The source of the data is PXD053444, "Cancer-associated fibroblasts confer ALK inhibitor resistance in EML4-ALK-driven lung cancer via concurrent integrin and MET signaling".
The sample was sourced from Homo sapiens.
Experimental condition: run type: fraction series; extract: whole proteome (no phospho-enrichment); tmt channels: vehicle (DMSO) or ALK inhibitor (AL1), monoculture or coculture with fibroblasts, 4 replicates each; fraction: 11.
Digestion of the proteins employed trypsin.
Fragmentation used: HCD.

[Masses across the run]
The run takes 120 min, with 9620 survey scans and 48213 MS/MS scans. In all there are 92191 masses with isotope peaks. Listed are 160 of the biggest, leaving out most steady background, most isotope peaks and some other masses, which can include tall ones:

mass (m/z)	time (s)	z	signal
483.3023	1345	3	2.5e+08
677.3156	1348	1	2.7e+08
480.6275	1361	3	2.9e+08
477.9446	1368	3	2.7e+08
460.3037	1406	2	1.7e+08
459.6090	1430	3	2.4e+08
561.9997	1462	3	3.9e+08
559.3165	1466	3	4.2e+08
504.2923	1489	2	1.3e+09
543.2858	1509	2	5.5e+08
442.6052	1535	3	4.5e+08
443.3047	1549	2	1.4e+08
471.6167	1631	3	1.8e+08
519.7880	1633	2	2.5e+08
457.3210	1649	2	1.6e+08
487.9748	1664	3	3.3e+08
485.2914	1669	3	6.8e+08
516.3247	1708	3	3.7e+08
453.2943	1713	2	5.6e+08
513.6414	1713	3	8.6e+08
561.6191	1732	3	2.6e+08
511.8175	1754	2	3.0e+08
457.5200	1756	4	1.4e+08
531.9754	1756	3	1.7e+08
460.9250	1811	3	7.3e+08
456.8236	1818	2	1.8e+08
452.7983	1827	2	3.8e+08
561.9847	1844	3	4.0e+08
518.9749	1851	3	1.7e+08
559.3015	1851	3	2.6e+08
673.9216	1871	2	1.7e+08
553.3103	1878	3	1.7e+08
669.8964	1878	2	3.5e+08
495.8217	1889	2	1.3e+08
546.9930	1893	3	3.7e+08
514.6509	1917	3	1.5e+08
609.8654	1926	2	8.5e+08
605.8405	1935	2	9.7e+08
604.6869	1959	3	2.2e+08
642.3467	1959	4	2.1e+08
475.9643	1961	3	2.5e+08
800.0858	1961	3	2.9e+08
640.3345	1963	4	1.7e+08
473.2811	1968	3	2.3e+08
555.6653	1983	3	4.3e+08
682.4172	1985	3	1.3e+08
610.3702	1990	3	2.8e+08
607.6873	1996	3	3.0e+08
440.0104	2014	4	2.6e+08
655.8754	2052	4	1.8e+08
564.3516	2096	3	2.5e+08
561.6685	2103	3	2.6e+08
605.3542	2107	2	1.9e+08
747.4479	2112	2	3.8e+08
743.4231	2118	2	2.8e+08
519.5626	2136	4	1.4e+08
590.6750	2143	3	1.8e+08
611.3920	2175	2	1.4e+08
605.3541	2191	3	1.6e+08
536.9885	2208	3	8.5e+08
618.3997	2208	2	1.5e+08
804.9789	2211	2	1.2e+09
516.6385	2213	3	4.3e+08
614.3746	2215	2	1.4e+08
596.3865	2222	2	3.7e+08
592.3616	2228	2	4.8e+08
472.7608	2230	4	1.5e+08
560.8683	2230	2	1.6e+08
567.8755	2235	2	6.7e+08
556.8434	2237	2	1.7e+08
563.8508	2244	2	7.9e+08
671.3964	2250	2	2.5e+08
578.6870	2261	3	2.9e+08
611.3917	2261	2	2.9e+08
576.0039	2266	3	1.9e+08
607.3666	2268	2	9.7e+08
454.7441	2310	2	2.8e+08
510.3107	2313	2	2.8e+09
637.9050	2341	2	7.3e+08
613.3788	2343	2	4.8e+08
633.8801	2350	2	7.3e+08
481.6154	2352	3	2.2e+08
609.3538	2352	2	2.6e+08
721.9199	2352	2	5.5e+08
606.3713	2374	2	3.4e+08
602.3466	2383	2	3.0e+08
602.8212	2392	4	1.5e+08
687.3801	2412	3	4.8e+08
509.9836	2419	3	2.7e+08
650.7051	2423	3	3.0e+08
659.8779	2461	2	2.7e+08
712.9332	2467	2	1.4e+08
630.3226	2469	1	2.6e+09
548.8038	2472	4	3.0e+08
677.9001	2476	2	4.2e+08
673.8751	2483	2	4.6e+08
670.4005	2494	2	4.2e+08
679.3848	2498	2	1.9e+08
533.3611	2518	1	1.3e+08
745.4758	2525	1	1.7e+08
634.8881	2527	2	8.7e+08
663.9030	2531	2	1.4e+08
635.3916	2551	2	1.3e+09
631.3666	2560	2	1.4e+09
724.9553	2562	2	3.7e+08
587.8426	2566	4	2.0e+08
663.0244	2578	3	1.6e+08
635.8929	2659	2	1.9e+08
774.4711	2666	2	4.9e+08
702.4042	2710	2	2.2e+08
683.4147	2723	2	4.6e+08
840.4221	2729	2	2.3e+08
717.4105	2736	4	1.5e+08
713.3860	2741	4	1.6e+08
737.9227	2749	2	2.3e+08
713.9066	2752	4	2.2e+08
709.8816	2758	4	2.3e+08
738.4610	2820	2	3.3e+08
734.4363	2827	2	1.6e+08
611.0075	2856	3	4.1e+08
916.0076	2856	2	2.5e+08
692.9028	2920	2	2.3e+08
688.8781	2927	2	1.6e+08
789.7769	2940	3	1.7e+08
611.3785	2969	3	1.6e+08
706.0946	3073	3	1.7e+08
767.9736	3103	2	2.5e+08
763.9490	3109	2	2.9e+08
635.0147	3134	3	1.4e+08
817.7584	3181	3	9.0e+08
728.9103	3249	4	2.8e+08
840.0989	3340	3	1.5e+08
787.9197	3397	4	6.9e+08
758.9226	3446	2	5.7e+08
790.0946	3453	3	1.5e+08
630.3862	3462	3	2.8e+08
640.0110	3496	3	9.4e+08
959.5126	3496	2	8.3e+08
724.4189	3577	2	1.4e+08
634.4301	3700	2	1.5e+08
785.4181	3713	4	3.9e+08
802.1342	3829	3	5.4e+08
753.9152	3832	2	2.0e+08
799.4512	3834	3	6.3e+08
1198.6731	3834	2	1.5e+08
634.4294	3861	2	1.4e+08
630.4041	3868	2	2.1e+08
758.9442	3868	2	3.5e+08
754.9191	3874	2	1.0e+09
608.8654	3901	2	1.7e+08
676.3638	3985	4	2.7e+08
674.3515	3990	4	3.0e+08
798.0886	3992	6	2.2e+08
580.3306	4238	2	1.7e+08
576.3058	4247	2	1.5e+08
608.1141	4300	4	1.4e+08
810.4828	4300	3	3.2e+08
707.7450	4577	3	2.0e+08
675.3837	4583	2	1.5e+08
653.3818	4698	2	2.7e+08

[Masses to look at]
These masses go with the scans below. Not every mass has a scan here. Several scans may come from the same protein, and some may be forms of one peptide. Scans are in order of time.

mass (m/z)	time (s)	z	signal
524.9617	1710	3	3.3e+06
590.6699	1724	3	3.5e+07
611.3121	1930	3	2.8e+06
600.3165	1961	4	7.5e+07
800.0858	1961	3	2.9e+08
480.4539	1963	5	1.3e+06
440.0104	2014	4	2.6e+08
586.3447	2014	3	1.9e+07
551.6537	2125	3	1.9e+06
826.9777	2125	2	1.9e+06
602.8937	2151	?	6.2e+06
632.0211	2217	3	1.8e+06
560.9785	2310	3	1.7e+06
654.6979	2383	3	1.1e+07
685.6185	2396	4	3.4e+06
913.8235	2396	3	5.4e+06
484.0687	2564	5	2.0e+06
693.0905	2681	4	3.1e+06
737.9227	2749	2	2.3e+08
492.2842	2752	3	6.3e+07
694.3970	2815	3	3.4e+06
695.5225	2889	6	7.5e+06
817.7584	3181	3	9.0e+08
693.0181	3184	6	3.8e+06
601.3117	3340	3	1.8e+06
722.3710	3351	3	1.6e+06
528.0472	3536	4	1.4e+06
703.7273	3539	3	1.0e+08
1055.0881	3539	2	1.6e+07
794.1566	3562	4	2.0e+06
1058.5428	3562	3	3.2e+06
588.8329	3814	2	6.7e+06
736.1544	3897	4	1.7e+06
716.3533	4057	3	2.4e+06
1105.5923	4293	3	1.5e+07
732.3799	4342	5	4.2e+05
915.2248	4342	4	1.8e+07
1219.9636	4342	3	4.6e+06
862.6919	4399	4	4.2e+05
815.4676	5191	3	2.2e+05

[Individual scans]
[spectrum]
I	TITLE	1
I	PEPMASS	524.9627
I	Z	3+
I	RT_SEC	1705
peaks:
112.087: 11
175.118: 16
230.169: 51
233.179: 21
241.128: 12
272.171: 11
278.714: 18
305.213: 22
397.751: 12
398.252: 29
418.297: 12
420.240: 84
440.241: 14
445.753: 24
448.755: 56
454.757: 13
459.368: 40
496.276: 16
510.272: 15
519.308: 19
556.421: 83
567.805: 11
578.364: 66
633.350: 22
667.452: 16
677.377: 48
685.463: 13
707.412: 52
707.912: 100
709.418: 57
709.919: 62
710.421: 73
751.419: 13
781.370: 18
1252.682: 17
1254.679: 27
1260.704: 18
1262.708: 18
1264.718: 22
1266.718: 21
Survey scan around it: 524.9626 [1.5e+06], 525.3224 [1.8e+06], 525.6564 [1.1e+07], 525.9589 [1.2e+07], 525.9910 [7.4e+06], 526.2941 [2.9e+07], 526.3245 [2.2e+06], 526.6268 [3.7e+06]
Annotated peaks: 175.118 (y1); 272.171 (y2); 448.755 (y8^2); 418.297 (b1); 677.377 (b4); 751.419 (y7-NH3); 440.241 (y8-NH3^2); 112.087 (imm. R-NH3); 305.213 (cleaved tag)
Best match: (tmtpro)-LSGDQPAARTPR
Confidence: 90%
From: Treacle protein (TCOF1, Q13428)

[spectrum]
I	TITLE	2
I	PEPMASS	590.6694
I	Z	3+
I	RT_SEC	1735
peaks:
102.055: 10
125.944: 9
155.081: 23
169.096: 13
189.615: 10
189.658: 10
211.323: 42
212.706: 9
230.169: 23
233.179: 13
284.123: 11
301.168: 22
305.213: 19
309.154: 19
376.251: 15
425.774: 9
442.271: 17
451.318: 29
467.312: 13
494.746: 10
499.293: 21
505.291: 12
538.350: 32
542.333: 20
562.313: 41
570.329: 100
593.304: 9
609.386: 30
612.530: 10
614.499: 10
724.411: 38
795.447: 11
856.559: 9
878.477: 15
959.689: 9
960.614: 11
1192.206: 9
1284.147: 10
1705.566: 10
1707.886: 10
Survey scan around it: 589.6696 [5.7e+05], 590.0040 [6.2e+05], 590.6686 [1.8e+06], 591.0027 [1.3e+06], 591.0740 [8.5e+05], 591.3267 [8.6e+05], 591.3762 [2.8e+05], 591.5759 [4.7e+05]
Annotated peaks: 451.318 (y1); 538.350 (y2); 609.386 (y3); 795.447 (y5); 442.271 (b1); 499.293 (b2); 570.329 (b3); 878.477 (b7); 542.333 (a3); 155.081 (internal PG); 169.096 (internal AP); 284.123 (internal PAD); 309.154 (internal PGPG); 305.213 (cleaved tag)
Best match: (tmtpro)-HGAPGPGPADASK(tmtpro)
Confidence: 90%
From: Filamin-A (FLNA, P21333)

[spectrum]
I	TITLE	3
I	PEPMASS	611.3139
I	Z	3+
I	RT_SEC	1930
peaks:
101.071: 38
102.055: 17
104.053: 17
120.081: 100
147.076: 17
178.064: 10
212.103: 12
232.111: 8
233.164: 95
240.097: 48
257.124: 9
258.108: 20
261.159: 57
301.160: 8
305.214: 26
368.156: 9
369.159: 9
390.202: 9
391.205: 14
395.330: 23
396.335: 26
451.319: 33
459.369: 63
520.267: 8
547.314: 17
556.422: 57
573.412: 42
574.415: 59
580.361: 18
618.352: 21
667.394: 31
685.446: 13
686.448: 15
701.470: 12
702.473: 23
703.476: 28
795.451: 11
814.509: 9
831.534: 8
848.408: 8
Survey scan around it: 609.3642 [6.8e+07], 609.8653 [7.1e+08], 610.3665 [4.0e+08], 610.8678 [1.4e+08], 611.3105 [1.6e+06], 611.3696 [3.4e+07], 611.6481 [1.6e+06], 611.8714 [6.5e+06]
Annotated peaks: 451.319 (y1); 580.361 (y2); 667.394 (y3); 795.451 (y4); 547.314 (b2); 618.352 (b3); 101.071 (imm. Q); 102.055 (imm. E); 305.214 (cleaved tag)
Best match: (tmtpro)-NQAC(cam)C(cam)VQSEK(tmtpro)
Confidence: 90%
From: GDH/6PGL endoplasmic bifunctional protein (H6PD, O95479)

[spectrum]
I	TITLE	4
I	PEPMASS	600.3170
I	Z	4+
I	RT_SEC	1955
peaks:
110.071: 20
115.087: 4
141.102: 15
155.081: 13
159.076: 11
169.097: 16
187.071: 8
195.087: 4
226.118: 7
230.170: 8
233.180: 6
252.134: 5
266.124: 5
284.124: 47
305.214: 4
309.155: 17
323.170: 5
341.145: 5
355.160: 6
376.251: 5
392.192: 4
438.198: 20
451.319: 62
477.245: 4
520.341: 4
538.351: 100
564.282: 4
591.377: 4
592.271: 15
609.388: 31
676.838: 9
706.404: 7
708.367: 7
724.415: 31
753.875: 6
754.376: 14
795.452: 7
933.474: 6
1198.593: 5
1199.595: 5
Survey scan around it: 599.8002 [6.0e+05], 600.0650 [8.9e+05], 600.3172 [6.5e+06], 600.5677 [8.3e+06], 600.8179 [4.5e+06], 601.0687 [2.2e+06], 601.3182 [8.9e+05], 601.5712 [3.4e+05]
Relative to scan 2, the neutral mass is about 628.25 Da heavier. Recurring here: that scan's y1, y2, y3 and y5. Moved by the same mass: scan 2's b3 to 1198.593 (b9 here).
Annotated peaks: 451.319 (y1); 538.351 (y2); 609.388 (y3); 724.415 (y4); 795.452 (y5); 376.251 (b1); 708.367 (b4); 933.474 (b6); 564.282 (b8^2); 1198.593 (b9); 676.838 (b11^2); 753.875 (b13^2); 520.341 (y2-H2O); 591.377 (y3-H2O); 706.404 (y4-H2O); 141.102 (internal AP-CO); 155.081 (internal PG); 159.076 (internal AS); 169.097 (internal AP); 187.071 (internal AD); 195.087 (internal HG); 226.118 (internal PQ); 252.134 (internal PGP); 266.124 (internal QH); 284.124 (internal PAD); 309.155 (internal PGPG); 323.170 (internal APGP); 341.145 (internal GPAD); 355.160 (internal PADA); 438.198 (internal PGPAD); 477.245 (internal PGPGPA); 110.071 (imm. H); 305.214 (cleaved tag); 1199.595 (b9+i)
Best match: (tmtpro)-ATC(cam)APQHGAPGPGPADASK(tmtpro)
Confidence: 99%
From: Filamin-A (FLNA, P21333)

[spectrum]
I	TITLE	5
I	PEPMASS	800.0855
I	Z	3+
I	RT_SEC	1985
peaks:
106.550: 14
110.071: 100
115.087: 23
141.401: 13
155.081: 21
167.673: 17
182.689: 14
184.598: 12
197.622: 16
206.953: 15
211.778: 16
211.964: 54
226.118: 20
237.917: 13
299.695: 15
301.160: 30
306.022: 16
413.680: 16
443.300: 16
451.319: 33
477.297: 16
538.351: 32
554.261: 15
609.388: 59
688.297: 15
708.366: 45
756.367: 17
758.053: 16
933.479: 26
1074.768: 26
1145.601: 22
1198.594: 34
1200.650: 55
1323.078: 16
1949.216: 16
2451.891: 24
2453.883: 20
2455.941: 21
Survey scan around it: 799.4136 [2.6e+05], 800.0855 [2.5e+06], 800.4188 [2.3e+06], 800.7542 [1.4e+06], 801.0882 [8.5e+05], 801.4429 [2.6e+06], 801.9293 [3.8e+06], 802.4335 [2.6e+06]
The same neutral mass as scan 4, in a different charge state. Shared peaks include that scan's b4, b6, b9, y1, y2 and y3.
Annotated peaks: 451.319 (y1); 538.351 (y2); 609.388 (y3); 1200.650 (y10); 477.297 (b2); 708.366 (b4); 933.479 (b6); 1198.594 (b9); 155.081 (internal PG); 226.118 (internal PQ); 110.071 (imm. H)
Best match: (tmtpro)-ATC(cam)APQHGAPGPGPADASK(tmtpro)
Confidence: 90%
From: Filamin-A (FLNA, P21333)

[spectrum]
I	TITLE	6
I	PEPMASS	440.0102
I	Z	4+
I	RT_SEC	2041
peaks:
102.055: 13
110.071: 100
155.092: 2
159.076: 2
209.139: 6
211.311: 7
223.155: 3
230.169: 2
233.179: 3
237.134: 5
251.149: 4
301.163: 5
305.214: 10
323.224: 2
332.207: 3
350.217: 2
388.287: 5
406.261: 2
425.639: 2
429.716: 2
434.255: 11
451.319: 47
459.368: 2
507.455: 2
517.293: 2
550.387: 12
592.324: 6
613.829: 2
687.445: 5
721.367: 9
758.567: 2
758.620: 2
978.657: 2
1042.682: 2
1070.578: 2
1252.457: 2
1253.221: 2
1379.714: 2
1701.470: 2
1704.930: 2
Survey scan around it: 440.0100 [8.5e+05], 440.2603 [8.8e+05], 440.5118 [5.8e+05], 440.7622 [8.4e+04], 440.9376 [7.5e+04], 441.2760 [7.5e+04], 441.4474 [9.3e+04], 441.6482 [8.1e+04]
Annotated peaks: 451.319 (y1); 550.387 (y2); 687.445 (y3); 434.255 (b1); 592.324 (b3); 721.367 (b4); 429.716 (b5^2); 1070.578 (b7); 517.293 (b2-H2O); 406.261 (a1); 159.076 (internal TG); 209.139 (internal VH-CO); 223.155 (internal HL-CO); 237.134 (internal VH); 251.149 (internal HL); 350.217 (internal HLV); 102.055 (imm. E); 110.071 (imm. H); 305.214 (cleaved tag)
Best match: (tmtpro)-ETGEHLVHVK(tmtpro)
Confidence: 99%
From: Filamin-A (FLNA, P21333)

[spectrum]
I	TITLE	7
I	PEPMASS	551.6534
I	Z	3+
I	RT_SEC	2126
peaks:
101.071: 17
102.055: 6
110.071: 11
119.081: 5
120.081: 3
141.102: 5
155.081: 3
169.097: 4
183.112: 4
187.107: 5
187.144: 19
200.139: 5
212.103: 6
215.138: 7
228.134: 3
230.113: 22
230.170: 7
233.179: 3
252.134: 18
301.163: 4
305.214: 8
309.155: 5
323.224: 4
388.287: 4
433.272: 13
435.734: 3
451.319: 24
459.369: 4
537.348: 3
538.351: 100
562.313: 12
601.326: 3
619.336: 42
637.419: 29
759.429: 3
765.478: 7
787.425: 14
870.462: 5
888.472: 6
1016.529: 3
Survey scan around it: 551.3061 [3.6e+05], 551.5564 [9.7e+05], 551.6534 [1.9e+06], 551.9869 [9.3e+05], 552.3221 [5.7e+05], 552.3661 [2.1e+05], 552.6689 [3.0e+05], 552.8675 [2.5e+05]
Annotated peaks: 451.319 (y1); 538.351 (y2); 637.419 (y3); 765.478 (y4); 433.272 (b1); 562.313 (b2); 619.336 (b3); 787.425 (b5); 888.472 (b6); 1016.529 (b7); 601.326 (b3-H2O); 870.462 (b6-H2O); 759.429 (a5); 141.102 (internal PA-CO); 155.081 (internal GP); 169.097 (internal PA); 187.107 (internal VS); 200.139 (internal QV-CO); 212.103 (internal TQ-H2O); 228.134 (internal QV); 230.113 (internal TQ); 101.071 (imm. Q); 102.055 (imm. E); 305.214 (cleaved tag)
Best match: (tmtpro)-QEGPATQVSK(tmtpro)
Confidence: 99%
From: Treacle protein (TCOF1, Q13428)

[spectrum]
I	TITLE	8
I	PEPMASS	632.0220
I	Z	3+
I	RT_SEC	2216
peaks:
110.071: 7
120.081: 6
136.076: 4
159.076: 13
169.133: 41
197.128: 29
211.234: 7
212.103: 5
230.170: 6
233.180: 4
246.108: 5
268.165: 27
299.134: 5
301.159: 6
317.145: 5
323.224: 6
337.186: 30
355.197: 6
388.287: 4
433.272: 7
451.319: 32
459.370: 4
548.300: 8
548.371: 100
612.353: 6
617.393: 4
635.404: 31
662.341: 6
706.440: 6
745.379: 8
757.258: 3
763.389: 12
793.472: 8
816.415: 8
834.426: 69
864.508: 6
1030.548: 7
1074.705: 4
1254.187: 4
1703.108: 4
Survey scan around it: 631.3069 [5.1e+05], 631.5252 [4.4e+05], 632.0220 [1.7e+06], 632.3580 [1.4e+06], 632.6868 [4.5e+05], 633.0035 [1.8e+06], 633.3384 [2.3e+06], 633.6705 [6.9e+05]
Annotated peaks: 451.319 (y1); 548.371 (y2); 635.404 (y3); 706.440 (y4); 793.472 (y5); 864.508 (y6); 433.272 (b1); 548.300 (b2); 662.341 (b4); 763.389 (b5); 834.426 (b6); 1030.548 (b8); 617.393 (y3-H2O); 745.379 (b5-H2O); 816.415 (b6-H2O); 159.076 (internal GT); 169.133 (internal PV-CO); 197.128 (internal PV); 246.108 (internal SAS); 268.165 (internal APV); 317.145 (internal ASAS); 355.197 (internal PVAS)
Best match: (tmtpro)-QDGGTAPVASASPK(tmtpro)
Confidence: 99%
From: RNA-binding protein 15 (RBM15, Q96T37)

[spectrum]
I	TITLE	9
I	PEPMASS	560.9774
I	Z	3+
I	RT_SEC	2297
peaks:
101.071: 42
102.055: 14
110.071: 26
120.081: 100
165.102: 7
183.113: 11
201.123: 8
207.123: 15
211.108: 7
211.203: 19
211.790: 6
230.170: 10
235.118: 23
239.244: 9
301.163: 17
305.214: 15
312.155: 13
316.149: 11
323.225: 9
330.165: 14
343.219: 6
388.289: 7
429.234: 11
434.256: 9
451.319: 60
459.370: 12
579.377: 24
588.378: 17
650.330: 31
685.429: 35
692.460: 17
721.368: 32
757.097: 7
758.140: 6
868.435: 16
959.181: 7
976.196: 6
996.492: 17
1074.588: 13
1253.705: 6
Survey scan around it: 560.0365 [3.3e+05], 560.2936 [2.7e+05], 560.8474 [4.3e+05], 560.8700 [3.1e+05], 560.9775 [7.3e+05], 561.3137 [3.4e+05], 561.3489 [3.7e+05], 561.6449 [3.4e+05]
Annotated peaks: 451.319 (y1); 588.378 (y2); 685.429 (y3); 343.219 (y3^2); 434.256 (b1); 650.330 (b3); 721.368 (b4); 868.435 (b5); 996.492 (b6); 207.123 (internal PH-CO); 235.118 (internal PH); 101.071 (imm. Q); 102.055 (imm. E); 110.071 (imm. H); 120.081 (imm. F); 305.214 (cleaved tag)
Best match: (tmtpro)-ETDAFQPHK(tmtpro)
Confidence: 99%
From: Nidogen-1 (NID1, P14543)

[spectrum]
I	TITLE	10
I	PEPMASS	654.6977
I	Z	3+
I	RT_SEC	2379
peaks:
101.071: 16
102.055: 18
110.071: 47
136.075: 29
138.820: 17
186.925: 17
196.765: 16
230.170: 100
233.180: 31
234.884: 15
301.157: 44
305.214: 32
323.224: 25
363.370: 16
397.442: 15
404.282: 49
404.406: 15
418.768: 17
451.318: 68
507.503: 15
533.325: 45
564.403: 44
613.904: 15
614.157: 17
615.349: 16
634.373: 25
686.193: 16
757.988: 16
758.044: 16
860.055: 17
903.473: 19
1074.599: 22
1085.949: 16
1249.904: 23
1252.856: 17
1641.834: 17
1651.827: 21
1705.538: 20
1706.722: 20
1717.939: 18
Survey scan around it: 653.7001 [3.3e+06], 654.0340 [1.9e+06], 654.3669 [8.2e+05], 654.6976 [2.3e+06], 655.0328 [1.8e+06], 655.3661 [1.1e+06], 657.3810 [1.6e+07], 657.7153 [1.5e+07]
Annotated peaks: 451.318 (y1); 564.403 (y2); 404.282 (b1); 533.325 (b2); 634.373 (b3); 102.055 (imm. E); 136.075 (imm. Y); 305.214 (cleaved tag)
Best match: (tmtpro)-VETYNDESRIK(tmtpro)
Confidence: 99%
From: Replication protein A 70 kDa DNA-binding subunit (RPA1, P27694)

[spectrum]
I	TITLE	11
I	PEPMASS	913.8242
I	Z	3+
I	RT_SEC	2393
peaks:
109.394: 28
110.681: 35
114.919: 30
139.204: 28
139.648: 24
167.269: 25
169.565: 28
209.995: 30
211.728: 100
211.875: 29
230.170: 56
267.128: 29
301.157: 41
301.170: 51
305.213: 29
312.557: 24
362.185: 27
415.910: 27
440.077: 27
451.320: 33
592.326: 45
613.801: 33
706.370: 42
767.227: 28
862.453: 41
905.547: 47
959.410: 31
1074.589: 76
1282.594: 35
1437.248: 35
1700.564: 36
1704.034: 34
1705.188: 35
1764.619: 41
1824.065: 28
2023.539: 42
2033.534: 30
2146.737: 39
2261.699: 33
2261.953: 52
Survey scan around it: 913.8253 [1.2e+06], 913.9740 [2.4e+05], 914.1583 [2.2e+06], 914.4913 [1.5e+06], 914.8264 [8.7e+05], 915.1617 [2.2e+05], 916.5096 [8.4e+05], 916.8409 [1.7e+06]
Annotated peaks: 451.320 (y1); 905.547 (y5); 592.326 (b3); 706.370 (b4); 862.453 (b6); 305.213 (cleaved tag)
Best match: (tmtpro)-GTENGVNGTLTSNVADSPRNK(tmtpro)
Confidence: 90%
From: Translocating chain-associated membrane protein 1 (TRAM1, Q15629)

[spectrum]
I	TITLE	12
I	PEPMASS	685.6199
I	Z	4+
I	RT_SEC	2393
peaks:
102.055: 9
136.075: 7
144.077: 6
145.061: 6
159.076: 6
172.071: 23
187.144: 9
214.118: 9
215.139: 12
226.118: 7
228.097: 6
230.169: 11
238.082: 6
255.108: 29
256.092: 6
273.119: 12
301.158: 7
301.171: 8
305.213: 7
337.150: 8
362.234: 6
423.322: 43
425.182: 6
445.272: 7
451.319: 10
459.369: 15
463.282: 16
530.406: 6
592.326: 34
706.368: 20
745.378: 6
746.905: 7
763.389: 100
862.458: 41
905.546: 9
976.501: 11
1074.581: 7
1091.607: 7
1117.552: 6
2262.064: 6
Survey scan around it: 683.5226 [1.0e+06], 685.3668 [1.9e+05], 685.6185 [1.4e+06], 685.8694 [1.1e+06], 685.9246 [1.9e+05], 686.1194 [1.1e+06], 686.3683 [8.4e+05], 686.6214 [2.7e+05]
Same neutral mass as scan 11, in a different charge state and at about the same time. The peaks in common include that scan's b3, b4, b6, y1 and y5.
Annotated peaks: 451.319 (y1); 905.546 (y5); 1091.607 (y7); 746.905 (y11^2); 362.234 (b1); 463.282 (b2); 592.326 (b3); 706.368 (b4); 763.389 (b5); 862.458 (b6); 976.501 (b7); 445.272 (b2-H2O); 745.378 (b5-H2O); 1117.552 (b9-NH3); 144.077 (internal NG-CO); 159.076 (internal GT); 172.071 (internal NG); 187.144 (internal TL-CO); 214.118 (internal VN); 215.139 (internal TL); 255.108 (internal NGT-H2O); 273.119 (internal NGT); 102.055 (imm. E); 305.213 (cleaved tag)
Best match: (tmtpro)-GTENGVNGTLTSNVADSPRNK(tmtpro)
Confidence: 99%
From: Translocating chain-associated membrane protein 1 (TRAM1, Q15629)

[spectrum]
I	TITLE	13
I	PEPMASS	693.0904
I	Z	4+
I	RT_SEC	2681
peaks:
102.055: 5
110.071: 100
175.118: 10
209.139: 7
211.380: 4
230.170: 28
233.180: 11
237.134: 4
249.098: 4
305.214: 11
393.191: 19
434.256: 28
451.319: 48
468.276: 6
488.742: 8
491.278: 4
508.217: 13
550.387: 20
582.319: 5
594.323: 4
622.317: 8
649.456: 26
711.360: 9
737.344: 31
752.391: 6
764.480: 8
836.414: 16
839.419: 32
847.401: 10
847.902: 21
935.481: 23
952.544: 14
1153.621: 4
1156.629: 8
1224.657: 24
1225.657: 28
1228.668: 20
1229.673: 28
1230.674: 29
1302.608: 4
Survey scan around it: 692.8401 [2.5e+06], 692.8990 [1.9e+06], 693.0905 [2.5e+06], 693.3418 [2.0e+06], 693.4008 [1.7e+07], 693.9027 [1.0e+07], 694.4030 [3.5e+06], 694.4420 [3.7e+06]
Annotated peaks: 175.118 (y1); 393.191 (y3); 508.217 (y4); 847.401 (y16^2); 468.276 (b1); 582.319 (b2); 711.360 (b3); 839.419 (b4); 488.742 (b5^2); 102.055 (imm. E); 110.071 (imm. H); 305.214 (cleaved tag); 847.902 (y16^2+i)
Best match: (tmtpro)-YNEQHVPGSPFTARVTGDDSMR picked at isotope +1
Confidence: 90%
From: Filamin-A (FLNA, P21333)

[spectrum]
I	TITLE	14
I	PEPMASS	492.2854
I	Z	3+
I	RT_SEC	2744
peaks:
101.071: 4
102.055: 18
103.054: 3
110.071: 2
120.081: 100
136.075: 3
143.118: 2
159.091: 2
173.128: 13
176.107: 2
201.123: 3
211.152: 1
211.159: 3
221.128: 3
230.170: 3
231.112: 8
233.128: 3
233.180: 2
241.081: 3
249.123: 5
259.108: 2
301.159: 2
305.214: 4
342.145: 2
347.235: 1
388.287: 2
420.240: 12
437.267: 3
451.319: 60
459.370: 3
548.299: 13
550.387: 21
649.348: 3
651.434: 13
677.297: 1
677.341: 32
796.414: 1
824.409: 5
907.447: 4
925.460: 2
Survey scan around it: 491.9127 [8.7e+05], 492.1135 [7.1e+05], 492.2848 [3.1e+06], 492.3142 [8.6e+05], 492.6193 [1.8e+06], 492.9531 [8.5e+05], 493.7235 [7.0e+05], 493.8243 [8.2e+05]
Annotated peaks: 451.319 (y1); 550.387 (y2); 651.434 (y3); 420.240 (b1); 548.299 (b2); 677.341 (b3); 824.409 (b4); 925.460 (b5); 907.447 (b5-H2O); 649.348 (a3); 796.414 (a4); 173.128 (internal TV-CO); 201.123 (internal TV); 221.128 (internal FT-CO); 231.112 (internal FT-H2O); 249.123 (internal FT); 101.071 (imm. Q); 102.055 (imm. E); 120.081 (imm. F); 305.214 (cleaved tag)
Best match: (tmtpro)-DQEFTVK(tmtpro)
Confidence: 99%
From: Filamin-A (FLNA, P21333)

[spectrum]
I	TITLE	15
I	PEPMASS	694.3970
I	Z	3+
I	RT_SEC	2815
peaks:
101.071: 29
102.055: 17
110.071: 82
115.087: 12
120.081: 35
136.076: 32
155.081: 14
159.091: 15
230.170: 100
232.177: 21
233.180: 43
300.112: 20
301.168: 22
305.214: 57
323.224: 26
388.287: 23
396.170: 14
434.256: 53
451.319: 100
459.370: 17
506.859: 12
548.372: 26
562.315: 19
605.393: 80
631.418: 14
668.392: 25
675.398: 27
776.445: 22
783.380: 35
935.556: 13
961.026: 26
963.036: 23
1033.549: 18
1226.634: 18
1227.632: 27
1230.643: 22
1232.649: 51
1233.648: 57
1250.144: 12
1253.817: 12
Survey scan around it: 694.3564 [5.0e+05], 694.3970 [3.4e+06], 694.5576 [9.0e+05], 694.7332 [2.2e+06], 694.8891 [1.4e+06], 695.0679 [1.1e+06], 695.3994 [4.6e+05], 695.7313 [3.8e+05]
Annotated peaks: 451.319 (y1); 935.556 (y5); 434.256 (b1); 562.315 (b2); 675.398 (b3); 776.445 (b4); 1033.549 (b6); 101.071 (imm. Q); 102.055 (imm. E); 305.214 (cleaved tag)
Best match: (tmtpro)-EQLTQELQEARK(tmtpro)
Confidence: 99%
From: GRIP1-associated protein 1 (GRIPAP1, Q4V328)

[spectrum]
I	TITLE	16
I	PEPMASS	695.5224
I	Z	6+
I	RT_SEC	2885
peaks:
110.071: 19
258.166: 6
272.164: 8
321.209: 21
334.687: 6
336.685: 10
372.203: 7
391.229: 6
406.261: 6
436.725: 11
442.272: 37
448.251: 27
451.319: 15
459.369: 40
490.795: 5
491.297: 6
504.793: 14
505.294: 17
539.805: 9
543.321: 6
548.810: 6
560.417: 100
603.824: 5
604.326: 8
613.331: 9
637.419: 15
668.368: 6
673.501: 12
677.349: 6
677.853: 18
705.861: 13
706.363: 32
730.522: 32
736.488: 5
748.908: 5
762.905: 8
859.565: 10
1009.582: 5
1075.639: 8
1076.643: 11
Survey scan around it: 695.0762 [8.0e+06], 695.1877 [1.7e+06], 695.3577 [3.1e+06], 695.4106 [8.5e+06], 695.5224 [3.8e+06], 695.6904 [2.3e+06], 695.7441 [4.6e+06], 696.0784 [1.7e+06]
Annotated peaks: 451.319 (y1); 637.419 (y3); 736.488 (y4); 1075.639 (y7); 406.261 (b1); 543.321 (b2); 272.164 (b2^2); 336.685 (b3^2); 372.203 (b4^2); 436.725 (b5^2); 110.071 (imm. H); 1076.643 (y7+i)
Best match: (tmtpro)-THEAEIVEGENHTYC(cam)IRFVPAEM(ox)GTHTVSVK(tmtpro) picked at isotope +2
Confidence: 70%
Other candidates: (tmtpro)-THEAEIVEGENHTYC(cam)IRFVP(ox)AEMGTHTVSVK(tmtpro) picked at isotope +2 (10%)
The fragments leave the site open.
From: Filamin-A (FLNA, P21333)

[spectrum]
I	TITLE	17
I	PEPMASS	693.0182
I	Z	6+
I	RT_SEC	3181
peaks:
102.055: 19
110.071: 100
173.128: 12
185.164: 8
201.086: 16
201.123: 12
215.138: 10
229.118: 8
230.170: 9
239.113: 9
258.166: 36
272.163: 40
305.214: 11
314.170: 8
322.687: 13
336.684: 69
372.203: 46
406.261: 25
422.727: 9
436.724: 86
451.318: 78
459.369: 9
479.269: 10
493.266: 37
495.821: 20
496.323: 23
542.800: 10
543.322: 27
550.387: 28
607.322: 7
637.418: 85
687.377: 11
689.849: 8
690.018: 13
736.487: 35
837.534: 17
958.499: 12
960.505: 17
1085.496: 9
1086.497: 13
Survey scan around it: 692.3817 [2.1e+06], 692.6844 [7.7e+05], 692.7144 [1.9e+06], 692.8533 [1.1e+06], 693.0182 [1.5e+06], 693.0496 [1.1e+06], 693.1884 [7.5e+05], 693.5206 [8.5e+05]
Annotated peaks: 451.318 (y1); 550.387 (y2); 637.418 (y3); 736.487 (y4); 837.534 (y5); 406.261 (b1); 543.322 (b2); 272.163 (b2^2); 336.684 (b3^2); 372.203 (b4^2); 436.724 (b5^2); 493.266 (b6^2); 542.800 (b7^2); 607.322 (b8^2); 1086.497 (b16-NH3^2); 689.849 (parent-NH3^6); 173.128 (internal TV-CO); 201.086 (internal EA); 201.123 (internal TV); 229.118 (internal VE); 239.113 (internal HT); 314.170 (internal AEI); 102.055 (imm. E); 110.071 (imm. H); 305.214 (cleaved tag); 690.018 (parent-NH3^6+i)
Best match: (tmtpro)-THEAEIVEGEN(deam)HTYC(cam)IRFVPAEMGTHTVSVK(tmtpro) picked at isotope +2
Confidence: 80%
Other candidates: (tmtpro)-THEAEIVEGENHTYC(cam)IRFVPAEMGTHTVSVK(tmtpro) picked at isotope +3 (10%)
A deamidated peptide is hard to tell from a heavier isotope of the unmodified one.
From: Filamin-A (FLNA, P21333)

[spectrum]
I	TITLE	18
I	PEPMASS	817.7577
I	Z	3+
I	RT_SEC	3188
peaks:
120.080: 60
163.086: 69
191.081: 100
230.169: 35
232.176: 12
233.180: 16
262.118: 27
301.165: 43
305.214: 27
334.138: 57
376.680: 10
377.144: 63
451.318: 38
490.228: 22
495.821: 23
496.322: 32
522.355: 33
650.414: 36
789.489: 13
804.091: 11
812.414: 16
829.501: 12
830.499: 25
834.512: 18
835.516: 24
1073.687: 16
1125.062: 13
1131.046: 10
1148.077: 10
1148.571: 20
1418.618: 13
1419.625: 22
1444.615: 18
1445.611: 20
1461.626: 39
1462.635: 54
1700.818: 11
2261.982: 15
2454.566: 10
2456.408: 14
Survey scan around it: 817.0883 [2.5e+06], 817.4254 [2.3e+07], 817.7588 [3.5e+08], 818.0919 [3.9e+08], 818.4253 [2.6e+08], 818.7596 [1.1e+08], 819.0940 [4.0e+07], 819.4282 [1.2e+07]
Annotated peaks: none
Best match: no reliable match

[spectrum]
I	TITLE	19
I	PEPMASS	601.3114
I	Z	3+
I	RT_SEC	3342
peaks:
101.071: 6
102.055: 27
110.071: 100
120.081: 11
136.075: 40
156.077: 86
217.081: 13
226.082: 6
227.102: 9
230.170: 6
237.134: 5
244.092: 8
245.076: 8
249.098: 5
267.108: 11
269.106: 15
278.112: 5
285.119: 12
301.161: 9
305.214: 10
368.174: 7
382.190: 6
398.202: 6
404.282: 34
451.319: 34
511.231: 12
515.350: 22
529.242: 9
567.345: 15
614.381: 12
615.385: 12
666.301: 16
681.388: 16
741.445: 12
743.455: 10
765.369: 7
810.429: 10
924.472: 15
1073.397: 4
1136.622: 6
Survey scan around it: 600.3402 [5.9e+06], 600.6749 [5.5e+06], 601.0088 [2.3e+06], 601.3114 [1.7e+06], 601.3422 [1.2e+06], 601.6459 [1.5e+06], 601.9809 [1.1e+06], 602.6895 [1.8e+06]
Annotated peaks: 156.077 (y1); 285.119 (y2); 398.202 (y3); 529.242 (y4); 666.301 (y5); 765.369 (y6); 404.282 (b1); 567.345 (b2); 681.388 (b3); 810.429 (b4); 924.472 (b5); 1136.622 (b7); 267.108 (y2-H2O); 511.231 (y4-H2O); 226.082 (internal NE-H2O); 237.134 (internal VH); 244.092 (internal NE); 269.106 (internal HM); 278.112 (internal YN); 368.174 (internal VHM); 382.190 (internal HMI); 102.055 (imm. E); 110.071 (imm. H); 136.075 (imm. Y); 305.214 (cleaved tag)
Best match: (tmtpro)-VYNENLVHMIEH
Confidence: 99%
From: Pre-mRNA-splicing factor SPF27 (BCAS2, O75934)

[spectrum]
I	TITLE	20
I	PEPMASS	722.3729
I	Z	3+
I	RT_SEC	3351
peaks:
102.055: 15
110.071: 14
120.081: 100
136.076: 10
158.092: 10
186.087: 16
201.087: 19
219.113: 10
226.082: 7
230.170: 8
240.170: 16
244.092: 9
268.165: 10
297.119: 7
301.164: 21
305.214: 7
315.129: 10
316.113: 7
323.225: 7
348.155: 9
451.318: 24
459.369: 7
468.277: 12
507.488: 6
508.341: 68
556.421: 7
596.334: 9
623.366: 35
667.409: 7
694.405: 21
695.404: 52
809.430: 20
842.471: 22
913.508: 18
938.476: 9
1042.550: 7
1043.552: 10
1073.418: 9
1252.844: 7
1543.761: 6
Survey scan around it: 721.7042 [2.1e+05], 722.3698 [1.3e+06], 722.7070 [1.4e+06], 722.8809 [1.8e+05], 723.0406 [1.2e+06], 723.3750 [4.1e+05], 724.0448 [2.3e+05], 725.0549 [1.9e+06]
Annotated peaks: 451.318 (y1); 508.341 (y2); 623.366 (y3); 694.405 (y4); 809.430 (y5); 938.476 (y6); 468.277 (b1); 596.334 (b3); 695.404 (b4); 842.471 (b5); 913.508 (b6); 1042.550 (b7); 667.409 (a4); 158.092 (internal NA-CO); 186.087 (internal NA); 201.087 (internal AE); 219.113 (internal FA); 226.082 (internal EN-H2O); 244.092 (internal EN); 297.119 (internal AEN-H2O); 315.129 (internal AEN); 316.113 (internal AED); 348.155 (internal FAE); 102.055 (imm. E); 120.081 (imm. F); 136.076 (imm. Y); 305.214 (cleaved tag)
Best match: (tmtpro)-YAGVFAENAEDADGK(tmtpro)
Confidence: 99%
From: C1GALT1-specific chaperone 1 (C1GALT1C1, Q96EU7)

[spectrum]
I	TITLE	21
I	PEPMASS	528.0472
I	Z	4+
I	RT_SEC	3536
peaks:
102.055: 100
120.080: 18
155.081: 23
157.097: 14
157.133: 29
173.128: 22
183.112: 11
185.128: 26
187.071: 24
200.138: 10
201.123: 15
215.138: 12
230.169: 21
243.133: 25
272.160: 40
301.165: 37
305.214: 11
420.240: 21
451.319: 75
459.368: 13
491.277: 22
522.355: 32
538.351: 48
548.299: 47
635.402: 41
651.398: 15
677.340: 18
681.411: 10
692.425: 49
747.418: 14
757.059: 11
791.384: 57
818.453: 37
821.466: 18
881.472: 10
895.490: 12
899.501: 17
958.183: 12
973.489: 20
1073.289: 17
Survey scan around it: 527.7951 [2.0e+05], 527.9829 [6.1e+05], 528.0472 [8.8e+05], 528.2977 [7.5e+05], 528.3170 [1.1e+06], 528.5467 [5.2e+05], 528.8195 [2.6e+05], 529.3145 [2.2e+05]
Annotated peaks: 451.319 (y1); 538.351 (y2); 635.402 (y3); 692.425 (y4); 821.466 (y5); 420.240 (b1); 491.277 (b2); 548.299 (b3); 677.340 (b4); 791.384 (b6); 973.489 (b8-H2O); 155.081 (internal GP); 157.133 (internal LA-CO); 173.128 (internal LS-CO); 183.112 (internal LS-H2O); 185.128 (internal LA); 187.071 (internal GE); 201.123 (internal LS); 215.138 (internal IE-CO); 243.133 (internal IE); 272.160 (internal SLA); 102.055 (imm. E); 305.214 (cleaved tag)
Best match: (tmtpro)-DAGEGGLSLAIEGPSK(tmtpro)
Confidence: 99%
From: Filamin-A (FLNA, P21333)

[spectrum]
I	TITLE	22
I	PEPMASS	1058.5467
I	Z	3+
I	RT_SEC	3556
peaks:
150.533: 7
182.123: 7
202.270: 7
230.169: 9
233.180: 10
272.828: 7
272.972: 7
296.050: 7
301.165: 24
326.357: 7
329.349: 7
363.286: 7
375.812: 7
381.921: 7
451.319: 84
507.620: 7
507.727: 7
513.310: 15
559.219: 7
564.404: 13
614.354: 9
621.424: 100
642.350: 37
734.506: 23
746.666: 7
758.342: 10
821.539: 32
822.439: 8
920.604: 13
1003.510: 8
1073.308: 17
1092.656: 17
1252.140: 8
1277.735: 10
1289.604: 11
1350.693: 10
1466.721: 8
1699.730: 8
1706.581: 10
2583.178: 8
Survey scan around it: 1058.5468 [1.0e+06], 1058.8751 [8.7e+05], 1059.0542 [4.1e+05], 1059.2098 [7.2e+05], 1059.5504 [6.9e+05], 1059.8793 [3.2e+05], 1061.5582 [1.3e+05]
Annotated peaks: 451.319 (y1); 564.404 (y2); 621.424 (y3); 734.506 (y4); 821.539 (y5); 920.604 (y6); 1092.656 (y8); 1277.735 (y10); 513.310 (b2); 642.350 (b3); 1003.510 (b6); 1350.693 (b9); 822.439 (b5-H2O); 614.354 (a3)
Best match: (tmtpro)-AHEPTYFTVDC(cam)AEAGQGDVSIGIK(tmtpro)
Confidence: 90%
From: Filamin-A (FLNA, P21333)

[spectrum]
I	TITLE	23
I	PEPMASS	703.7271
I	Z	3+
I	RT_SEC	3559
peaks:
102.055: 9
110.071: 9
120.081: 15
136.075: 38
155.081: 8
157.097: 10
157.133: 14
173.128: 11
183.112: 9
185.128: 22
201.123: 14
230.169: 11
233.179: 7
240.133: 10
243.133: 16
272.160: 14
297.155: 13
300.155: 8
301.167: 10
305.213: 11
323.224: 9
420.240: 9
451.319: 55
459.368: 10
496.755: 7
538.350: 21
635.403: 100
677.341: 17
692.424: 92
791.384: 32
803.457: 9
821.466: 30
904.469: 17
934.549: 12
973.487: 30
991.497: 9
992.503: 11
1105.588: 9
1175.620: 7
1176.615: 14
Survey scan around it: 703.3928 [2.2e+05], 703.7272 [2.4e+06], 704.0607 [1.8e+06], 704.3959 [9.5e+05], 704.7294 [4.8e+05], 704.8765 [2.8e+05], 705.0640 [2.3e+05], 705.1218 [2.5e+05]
Same neutral mass as scan 21, in a different charge state and at about the same time. The peaks in common include scan 21's b1, b4, b6, y1, y2, y3, y4 and y5.
Annotated peaks: 451.319 (y1); 538.350 (y2); 635.403 (y3); 692.424 (y4); 821.466 (y5); 934.549 (y6); 420.240 (b1); 677.341 (b4); 791.384 (b6); 904.469 (b7); 991.497 (b8); 1175.620 (b10); 803.457 (y5-H2O); 973.487 (b8-H2O); 155.081 (internal GP); 157.133 (internal LA-CO); 173.128 (internal LS-CO); 183.112 (internal LS-H2O); 185.128 (internal LA); 201.123 (internal LS); 243.133 (internal IE); 272.160 (internal SLA); 300.155 (internal IEG); 102.055 (imm. E); 305.213 (cleaved tag); 992.503 (b8+i)
Best match: (tmtpro)-DAGEGGLSLAIEGPSK(tmtpro)
Confidence: 99%
From: Filamin-A (FLNA, P21333)

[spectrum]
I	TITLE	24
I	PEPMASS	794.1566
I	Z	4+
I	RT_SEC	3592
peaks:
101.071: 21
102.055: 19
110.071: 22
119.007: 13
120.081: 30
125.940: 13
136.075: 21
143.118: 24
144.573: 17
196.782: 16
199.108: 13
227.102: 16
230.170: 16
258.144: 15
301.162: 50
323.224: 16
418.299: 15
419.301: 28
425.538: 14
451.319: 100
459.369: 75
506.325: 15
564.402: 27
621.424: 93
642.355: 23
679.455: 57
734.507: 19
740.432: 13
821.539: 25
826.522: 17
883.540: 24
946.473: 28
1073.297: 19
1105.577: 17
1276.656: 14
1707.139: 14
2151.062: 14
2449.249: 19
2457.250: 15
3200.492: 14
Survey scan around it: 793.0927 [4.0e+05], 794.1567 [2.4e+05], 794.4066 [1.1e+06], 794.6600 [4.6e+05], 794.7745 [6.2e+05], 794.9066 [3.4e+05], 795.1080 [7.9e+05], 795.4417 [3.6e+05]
Same neutral mass as scan 22, at another charge. The peaks in common include scan 22's b3, y1, y2, y3, y4 and y5.
Annotated peaks: 451.319 (y1); 564.402 (y2); 621.424 (y3); 734.507 (y4); 821.539 (y5); 642.355 (b3); 258.144 (internal SIG); 101.071 (imm. Q); 102.055 (imm. E); 110.071 (imm. H); 120.081 (imm. F); 136.075 (imm. Y)
Best match: (tmtpro)-AHEPTYFTVDC(cam)AEAGQGDVSIGIK(tmtpro)
Confidence: 90%
From: Filamin-A (FLNA, P21333)

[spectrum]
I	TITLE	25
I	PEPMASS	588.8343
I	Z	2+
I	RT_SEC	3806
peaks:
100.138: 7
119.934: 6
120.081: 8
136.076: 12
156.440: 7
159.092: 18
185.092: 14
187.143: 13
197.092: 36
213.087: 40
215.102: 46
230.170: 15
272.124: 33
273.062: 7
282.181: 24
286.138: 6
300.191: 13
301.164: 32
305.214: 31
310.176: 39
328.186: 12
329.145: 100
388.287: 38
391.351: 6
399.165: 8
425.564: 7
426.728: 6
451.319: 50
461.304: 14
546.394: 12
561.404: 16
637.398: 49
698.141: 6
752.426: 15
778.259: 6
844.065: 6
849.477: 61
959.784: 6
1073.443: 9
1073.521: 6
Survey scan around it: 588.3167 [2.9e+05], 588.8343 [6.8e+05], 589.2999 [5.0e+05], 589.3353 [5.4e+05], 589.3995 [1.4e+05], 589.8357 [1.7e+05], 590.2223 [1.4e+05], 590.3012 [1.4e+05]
Annotated peaks: 451.319 (y1); 637.398 (y2); 752.426 (y3); 849.477 (y4); 215.102 (b2); 328.186 (b3); 197.092 (b2-H2O); 310.176 (b3-H2O); 300.191 (a3); 185.092 (internal PD-CO); 213.087 (internal PD); 399.165 (internal PDW); 159.092 (imm. W); 305.214 (cleaved tag)
Best match: (ac)-ATIPDWK(tmtpro)
Confidence: 99%
From: Phostensin (PPP1R18, Q6NYC8)

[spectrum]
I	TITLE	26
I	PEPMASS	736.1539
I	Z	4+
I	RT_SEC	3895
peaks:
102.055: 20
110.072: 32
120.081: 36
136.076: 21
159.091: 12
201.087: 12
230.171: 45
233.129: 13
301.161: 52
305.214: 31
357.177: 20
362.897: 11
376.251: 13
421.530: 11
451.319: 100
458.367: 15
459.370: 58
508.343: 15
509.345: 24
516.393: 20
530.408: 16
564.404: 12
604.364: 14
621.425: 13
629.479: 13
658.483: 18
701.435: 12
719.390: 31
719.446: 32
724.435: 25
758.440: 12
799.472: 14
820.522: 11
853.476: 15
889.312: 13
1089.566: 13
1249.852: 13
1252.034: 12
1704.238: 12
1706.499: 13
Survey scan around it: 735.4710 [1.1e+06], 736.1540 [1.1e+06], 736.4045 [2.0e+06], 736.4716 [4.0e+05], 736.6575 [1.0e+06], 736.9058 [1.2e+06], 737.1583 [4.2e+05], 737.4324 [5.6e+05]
Annotated peaks: 451.319 (y1); 564.404 (y2); 724.435 (y3); 853.476 (y4); 376.251 (b1); 604.364 (b3); 719.390 (b4); 102.055 (imm. E); 305.214 (cleaved tag)
Best match: (tmtpro)-AVEDEATRGTRALEATIEC(cam)IK(tmtpro)
Confidence: 90%
From: Talin-2 (TLN2, Q9Y4G6)

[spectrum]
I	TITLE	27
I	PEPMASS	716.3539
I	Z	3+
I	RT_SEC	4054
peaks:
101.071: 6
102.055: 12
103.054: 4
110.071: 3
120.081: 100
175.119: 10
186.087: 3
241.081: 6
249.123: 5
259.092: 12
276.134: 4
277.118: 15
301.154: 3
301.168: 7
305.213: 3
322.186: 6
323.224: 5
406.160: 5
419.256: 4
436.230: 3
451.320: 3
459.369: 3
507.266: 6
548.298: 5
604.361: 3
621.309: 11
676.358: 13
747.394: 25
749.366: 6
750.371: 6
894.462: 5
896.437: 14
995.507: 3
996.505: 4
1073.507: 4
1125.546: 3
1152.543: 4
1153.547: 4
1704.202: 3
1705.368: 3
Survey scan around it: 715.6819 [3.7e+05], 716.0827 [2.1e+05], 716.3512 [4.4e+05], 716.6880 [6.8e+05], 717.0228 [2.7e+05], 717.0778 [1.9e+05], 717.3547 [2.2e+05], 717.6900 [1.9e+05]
Annotated peaks: 175.119 (y1); 322.186 (y2); 436.230 (y3); 507.266 (y4); 621.309 (y5); 749.366 (y6); 896.437 (y7); 995.507 (y8); 419.256 (b1); 548.298 (b2); 676.358 (b3); 747.394 (b4); 894.462 (b5); 1152.543 (b7); 186.087 (internal NA); 241.081 (internal EE-H2O); 249.123 (internal FE-CO); 259.092 (internal EE); 276.134 (internal FQ); 277.118 (internal FE); 406.160 (internal FEE); 101.071 (imm. Q); 102.055 (imm. E); 120.081 (imm. F); 305.213 (cleaved tag); 1153.547 (b7+i)
Best match: (tmtpro)-NEQAFEEVFQNANFR
Confidence: 99%
From: Replication protein A 70 kDa DNA-binding subunit (RPA1, P27694)

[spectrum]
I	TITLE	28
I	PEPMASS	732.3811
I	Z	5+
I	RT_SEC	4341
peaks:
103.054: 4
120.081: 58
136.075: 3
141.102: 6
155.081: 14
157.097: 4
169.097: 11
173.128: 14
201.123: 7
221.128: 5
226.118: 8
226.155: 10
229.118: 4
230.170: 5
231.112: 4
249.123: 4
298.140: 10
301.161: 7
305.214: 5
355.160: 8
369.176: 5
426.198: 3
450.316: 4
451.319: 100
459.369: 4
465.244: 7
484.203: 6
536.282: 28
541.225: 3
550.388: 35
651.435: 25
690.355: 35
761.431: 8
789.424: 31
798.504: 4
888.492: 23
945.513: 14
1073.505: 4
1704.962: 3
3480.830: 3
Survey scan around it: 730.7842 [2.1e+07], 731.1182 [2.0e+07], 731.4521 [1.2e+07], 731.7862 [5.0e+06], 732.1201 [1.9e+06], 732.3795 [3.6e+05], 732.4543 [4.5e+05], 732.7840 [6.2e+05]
Annotated peaks: 451.319 (y1); 550.388 (y2); 651.435 (y3); 798.504 (y4); 465.244 (b1); 536.282 (b2); 690.355 (b4); 789.424 (b5); 888.492 (b6); 945.513 (b7); 761.431 (a5); 141.102 (internal AP-CO); 155.081 (internal PG); 157.097 (internal GV); 169.097 (internal AP); 173.128 (internal TV-CO); 201.123 (internal TV); 221.128 (internal TF-CO); 226.118 (internal APG); 229.118 (internal DI); 231.112 (internal TF-H2O); 249.123 (internal TF); 298.140 (internal PAE); 355.160 (internal GPAE); 369.176 (internal PAEA); 484.203 (internal PAEAD); 120.081 (imm. F); 305.214 (cleaved tag)
Best match: (tmtpro)-C(cam)APGVVGPAEADIDFDIIRNDNDTFTVK(tmtpro)
Confidence: 90%
From: Filamin-A (FLNA, P21333)

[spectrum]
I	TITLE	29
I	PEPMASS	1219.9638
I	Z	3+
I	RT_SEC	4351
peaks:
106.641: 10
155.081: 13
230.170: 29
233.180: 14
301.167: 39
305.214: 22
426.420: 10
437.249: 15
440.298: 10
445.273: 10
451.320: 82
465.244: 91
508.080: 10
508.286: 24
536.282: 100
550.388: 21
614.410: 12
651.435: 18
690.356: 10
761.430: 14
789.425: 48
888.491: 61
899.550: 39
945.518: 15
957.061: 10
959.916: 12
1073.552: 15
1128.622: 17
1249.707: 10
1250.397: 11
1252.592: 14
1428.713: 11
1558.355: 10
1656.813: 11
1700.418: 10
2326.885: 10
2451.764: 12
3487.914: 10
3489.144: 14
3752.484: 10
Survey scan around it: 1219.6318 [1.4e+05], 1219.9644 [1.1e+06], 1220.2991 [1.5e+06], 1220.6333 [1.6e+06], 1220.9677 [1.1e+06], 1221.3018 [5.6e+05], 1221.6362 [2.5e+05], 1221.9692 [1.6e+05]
Same neutral mass as scan 28, in a different charge state and at about the same time. Shared peaks include that scan's b2, b4, b5, b6, b7, y1, y2 and y3.
Annotated peaks: 451.320 (y1); 550.388 (y2); 651.435 (y3); 899.550 (y5); 1128.622 (y7); 465.244 (b1); 536.282 (b2); 690.356 (b4); 789.425 (b5); 888.491 (b6); 945.518 (b7); 1428.713 (b12); 1656.813 (b14); 437.249 (a1); 508.286 (a2); 761.430 (a5); 155.081 (internal PG); 305.214 (cleaved tag)
Best match: (tmtpro)-C(cam)APGVVGPAEADIDFDIIRNDNDTFTVK(tmtpro)
Confidence: 90%
From: Filamin-A (FLNA, P21333)

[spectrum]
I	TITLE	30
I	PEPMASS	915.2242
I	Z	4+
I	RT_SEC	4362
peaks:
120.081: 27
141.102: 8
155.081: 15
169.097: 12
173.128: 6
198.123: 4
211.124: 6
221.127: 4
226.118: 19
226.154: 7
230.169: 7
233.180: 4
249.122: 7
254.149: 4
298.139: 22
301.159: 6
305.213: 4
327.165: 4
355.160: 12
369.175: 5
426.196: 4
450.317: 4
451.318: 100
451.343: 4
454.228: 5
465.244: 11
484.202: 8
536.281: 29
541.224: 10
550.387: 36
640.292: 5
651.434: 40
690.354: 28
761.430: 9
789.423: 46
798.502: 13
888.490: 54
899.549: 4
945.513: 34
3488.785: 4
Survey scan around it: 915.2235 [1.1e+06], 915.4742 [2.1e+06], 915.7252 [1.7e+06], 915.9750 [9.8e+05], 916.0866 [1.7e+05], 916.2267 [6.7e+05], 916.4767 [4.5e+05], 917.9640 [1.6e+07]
The same neutral mass as scan 28, at another charge and at about the same time. Recurring here: scan 28's b4, b5, b6, b7, y1, y2, y3 and y4.
Annotated peaks: 451.318 (y1); 550.387 (y2); 651.434 (y3); 798.502 (y4); 899.549 (y5); 465.244 (b1); 536.281 (b2); 690.354 (b4); 789.423 (b5); 888.490 (b6); 945.513 (b7); 761.430 (a5); 141.102 (internal AP-CO); 155.081 (internal PG); 169.097 (internal AP); 221.127 (internal TF-CO); 226.118 (internal APG); 249.122 (internal TF); 254.149 (internal PGV); 298.139 (internal PAE); 355.160 (internal GPAE); 369.175 (internal PAEA); 484.202 (internal PAEAD); 120.081 (imm. F); 305.213 (cleaved tag)
Best match: (tmtpro)-C(cam)APGVVGPAEADIDFDIIRNDNDTFTVK(tmtpro)
Confidence: 90%
From: Filamin-A (FLNA, P21333)

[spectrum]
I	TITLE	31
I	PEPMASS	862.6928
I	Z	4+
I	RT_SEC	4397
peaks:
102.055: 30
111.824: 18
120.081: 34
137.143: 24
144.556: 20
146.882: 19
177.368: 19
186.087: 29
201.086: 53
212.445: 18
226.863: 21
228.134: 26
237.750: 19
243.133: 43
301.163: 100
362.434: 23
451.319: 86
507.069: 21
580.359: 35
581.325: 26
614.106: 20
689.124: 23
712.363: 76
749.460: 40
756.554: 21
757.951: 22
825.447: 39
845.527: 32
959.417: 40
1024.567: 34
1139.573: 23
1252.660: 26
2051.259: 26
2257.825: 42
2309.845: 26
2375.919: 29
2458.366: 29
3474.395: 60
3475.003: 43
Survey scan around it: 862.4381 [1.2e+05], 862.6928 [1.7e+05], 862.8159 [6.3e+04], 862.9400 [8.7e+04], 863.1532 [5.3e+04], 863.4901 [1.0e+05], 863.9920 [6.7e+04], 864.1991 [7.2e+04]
Annotated peaks: 451.319 (y1); 580.359 (y2); 1024.567 (y6); 581.325 (b2); 712.363 (b3); 825.447 (b4); 1139.573 (b7); 1252.660 (b8); 102.055 (imm. E); 120.081 (imm. F)
Best match: (tmtpro)-FEMLNAELEENQELANSRMAELEK(tmtpro) picked at isotope +1
Confidence: 90%
From: E3 ubiquitin-protein ligase BRE1B (RNF40, O75150)

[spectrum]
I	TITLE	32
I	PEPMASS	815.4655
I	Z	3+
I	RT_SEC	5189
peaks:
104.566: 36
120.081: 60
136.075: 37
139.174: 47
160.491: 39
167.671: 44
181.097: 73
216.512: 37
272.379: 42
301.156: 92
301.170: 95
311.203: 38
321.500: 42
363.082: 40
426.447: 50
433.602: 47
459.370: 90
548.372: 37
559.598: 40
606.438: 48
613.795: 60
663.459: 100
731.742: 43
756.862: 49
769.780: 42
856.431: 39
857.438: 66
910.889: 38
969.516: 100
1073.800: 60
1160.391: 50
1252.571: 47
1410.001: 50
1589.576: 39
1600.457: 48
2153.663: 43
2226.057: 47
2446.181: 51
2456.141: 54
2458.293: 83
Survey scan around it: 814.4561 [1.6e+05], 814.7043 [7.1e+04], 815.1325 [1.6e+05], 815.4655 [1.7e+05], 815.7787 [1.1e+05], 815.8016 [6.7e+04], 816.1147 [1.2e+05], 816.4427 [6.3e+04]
Annotated peaks: none
Best match: no confident match

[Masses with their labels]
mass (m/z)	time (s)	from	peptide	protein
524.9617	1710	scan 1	(tmtpro)-LSGDQPAARTPR	TCOF1
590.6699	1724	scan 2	(tmtpro)-HGAPGPGPADASK(tmtpro)	FLNA
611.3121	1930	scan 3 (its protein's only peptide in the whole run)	(tmtpro)-NQAC(cam)C(cam)VQSEK(tmtpro)	H6PD (rests on one peptide)
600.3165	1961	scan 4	(tmtpro)-ATC(cam)APQHGAPGPGPADASK(tmtpro)	FLNA
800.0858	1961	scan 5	(tmtpro)-ATC(cam)APQHGAPGPGPADASK(tmtpro)	FLNA
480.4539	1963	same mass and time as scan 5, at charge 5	(tmtpro)-ATC(cam)APQHGAPGPGPADASK(tmtpro)	FLNA
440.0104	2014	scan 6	(tmtpro)-ETGEHLVHVK(tmtpro)	FLNA
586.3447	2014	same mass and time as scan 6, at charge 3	(tmtpro)-ETGEHLVHVK(tmtpro)	FLNA
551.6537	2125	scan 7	(tmtpro)-QEGPATQVSK(tmtpro)	TCOF1
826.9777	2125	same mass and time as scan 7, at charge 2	(tmtpro)-QEGPATQVSK(tmtpro)	TCOF1
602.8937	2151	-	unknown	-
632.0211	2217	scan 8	(tmtpro)-QDGGTAPVASASPK(tmtpro)	RBM15
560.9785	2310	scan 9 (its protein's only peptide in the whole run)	(tmtpro)-ETDAFQPHK(tmtpro)	NID1 (rests on one peptide)
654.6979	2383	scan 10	(tmtpro)-VETYNDESRIK(tmtpro)	RPA1
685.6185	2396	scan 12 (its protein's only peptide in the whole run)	(tmtpro)-GTENGVNGTLTSNVADSPRNK(tmtpro)	TRAM1 (rests on one peptide)
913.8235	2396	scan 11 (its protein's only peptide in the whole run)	(tmtpro)-GTENGVNGTLTSNVADSPRNK(tmtpro)	TRAM1 (rests on one peptide)
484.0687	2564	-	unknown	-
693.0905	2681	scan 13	(tmtpro)-YNEQHVPGSPFTARVTGDDSMR picked at isotope +1	FLNA
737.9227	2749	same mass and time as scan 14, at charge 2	(tmtpro)-DQEFTVK(tmtpro)	FLNA
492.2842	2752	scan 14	(tmtpro)-DQEFTVK(tmtpro)	FLNA
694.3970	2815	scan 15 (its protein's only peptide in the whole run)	(tmtpro)-EQLTQELQEARK(tmtpro)	GRIPAP1 (rests on one peptide)
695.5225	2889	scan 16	(tmtpro)-THEAEIVEGENHTYC(cam)IRFVPAEM(ox)GTHTVSVK(tmtpro) picked at isotope +2 (site uncertain)	FLNA
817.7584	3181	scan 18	unknown	-
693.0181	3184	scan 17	(tmtpro)-THEAEIVEGEN(deam)HTYC(cam)IRFVPAEMGTHTVSVK(tmtpro) picked at isotope +2 (uncertain)	FLNA
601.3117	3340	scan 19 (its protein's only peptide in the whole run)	(tmtpro)-VYNENLVHMIEH	BCAS2 (rests on one peptide)
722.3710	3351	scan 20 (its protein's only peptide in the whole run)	(tmtpro)-YAGVFAENAEDADGK(tmtpro)	C1GALT1C1 (rests on one peptide)
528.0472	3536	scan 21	(tmtpro)-DAGEGGLSLAIEGPSK(tmtpro)	FLNA
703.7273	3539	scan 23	(tmtpro)-DAGEGGLSLAIEGPSK(tmtpro)	FLNA
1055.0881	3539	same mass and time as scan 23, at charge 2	(tmtpro)-DAGEGGLSLAIEGPSK(tmtpro)	FLNA
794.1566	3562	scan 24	(tmtpro)-AHEPTYFTVDC(cam)AEAGQGDVSIGIK(tmtpro)	FLNA
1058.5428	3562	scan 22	(tmtpro)-AHEPTYFTVDC(cam)AEAGQGDVSIGIK(tmtpro)	FLNA
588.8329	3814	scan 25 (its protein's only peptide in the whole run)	(ac)-ATIPDWK(tmtpro)	PPP1R18 (rests on one peptide)
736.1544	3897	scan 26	(tmtpro)-AVEDEATRGTRALEATIEC(cam)IK(tmtpro)	TLN2
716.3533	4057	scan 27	(tmtpro)-NEQAFEEVFQNANFR	RPA1
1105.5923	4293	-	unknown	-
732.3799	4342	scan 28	(tmtpro)-C(cam)APGVVGPAEADIDFDIIRNDNDTFTVK(tmtpro)	FLNA
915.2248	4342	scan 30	(tmtpro)-C(cam)APGVVGPAEADIDFDIIRNDNDTFTVK(tmtpro)	FLNA
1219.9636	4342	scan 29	(tmtpro)-C(cam)APGVVGPAEADIDFDIIRNDNDTFTVK(tmtpro)	FLNA
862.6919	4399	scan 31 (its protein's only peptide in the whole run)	(tmtpro)-FEMLNAELEENQELANSRMAELEK(tmtpro) picked at isotope +1	RNF40 (rests on one peptide)
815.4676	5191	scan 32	unknown	-

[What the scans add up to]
- Scans 1 and 7: 2 peptides of Treacle protein (TCOF1, Q13428). These scans cover residues 1055-1064 and 1349-1360 of its 1488 residues.
- Scans 2, 4, 5, 6, 13, 14, 16, 17, 21, 22, 23, 24, 28, 29 and 30: 9 peptides of Filamin-A (FLNA, P21333). These scans cover residues 786-837, 988-994, 1892-1907, 1938-1959, 2015-2024, 2185-2215 and 2541-2559 of its 2647 residues.
- Scans 10 and 27: 2 peptides of Replication protein A 70 kDa DNA-binding subunit (RPA1, P27694). These scans cover residues 554-568 and 578-588 of its 616 residues.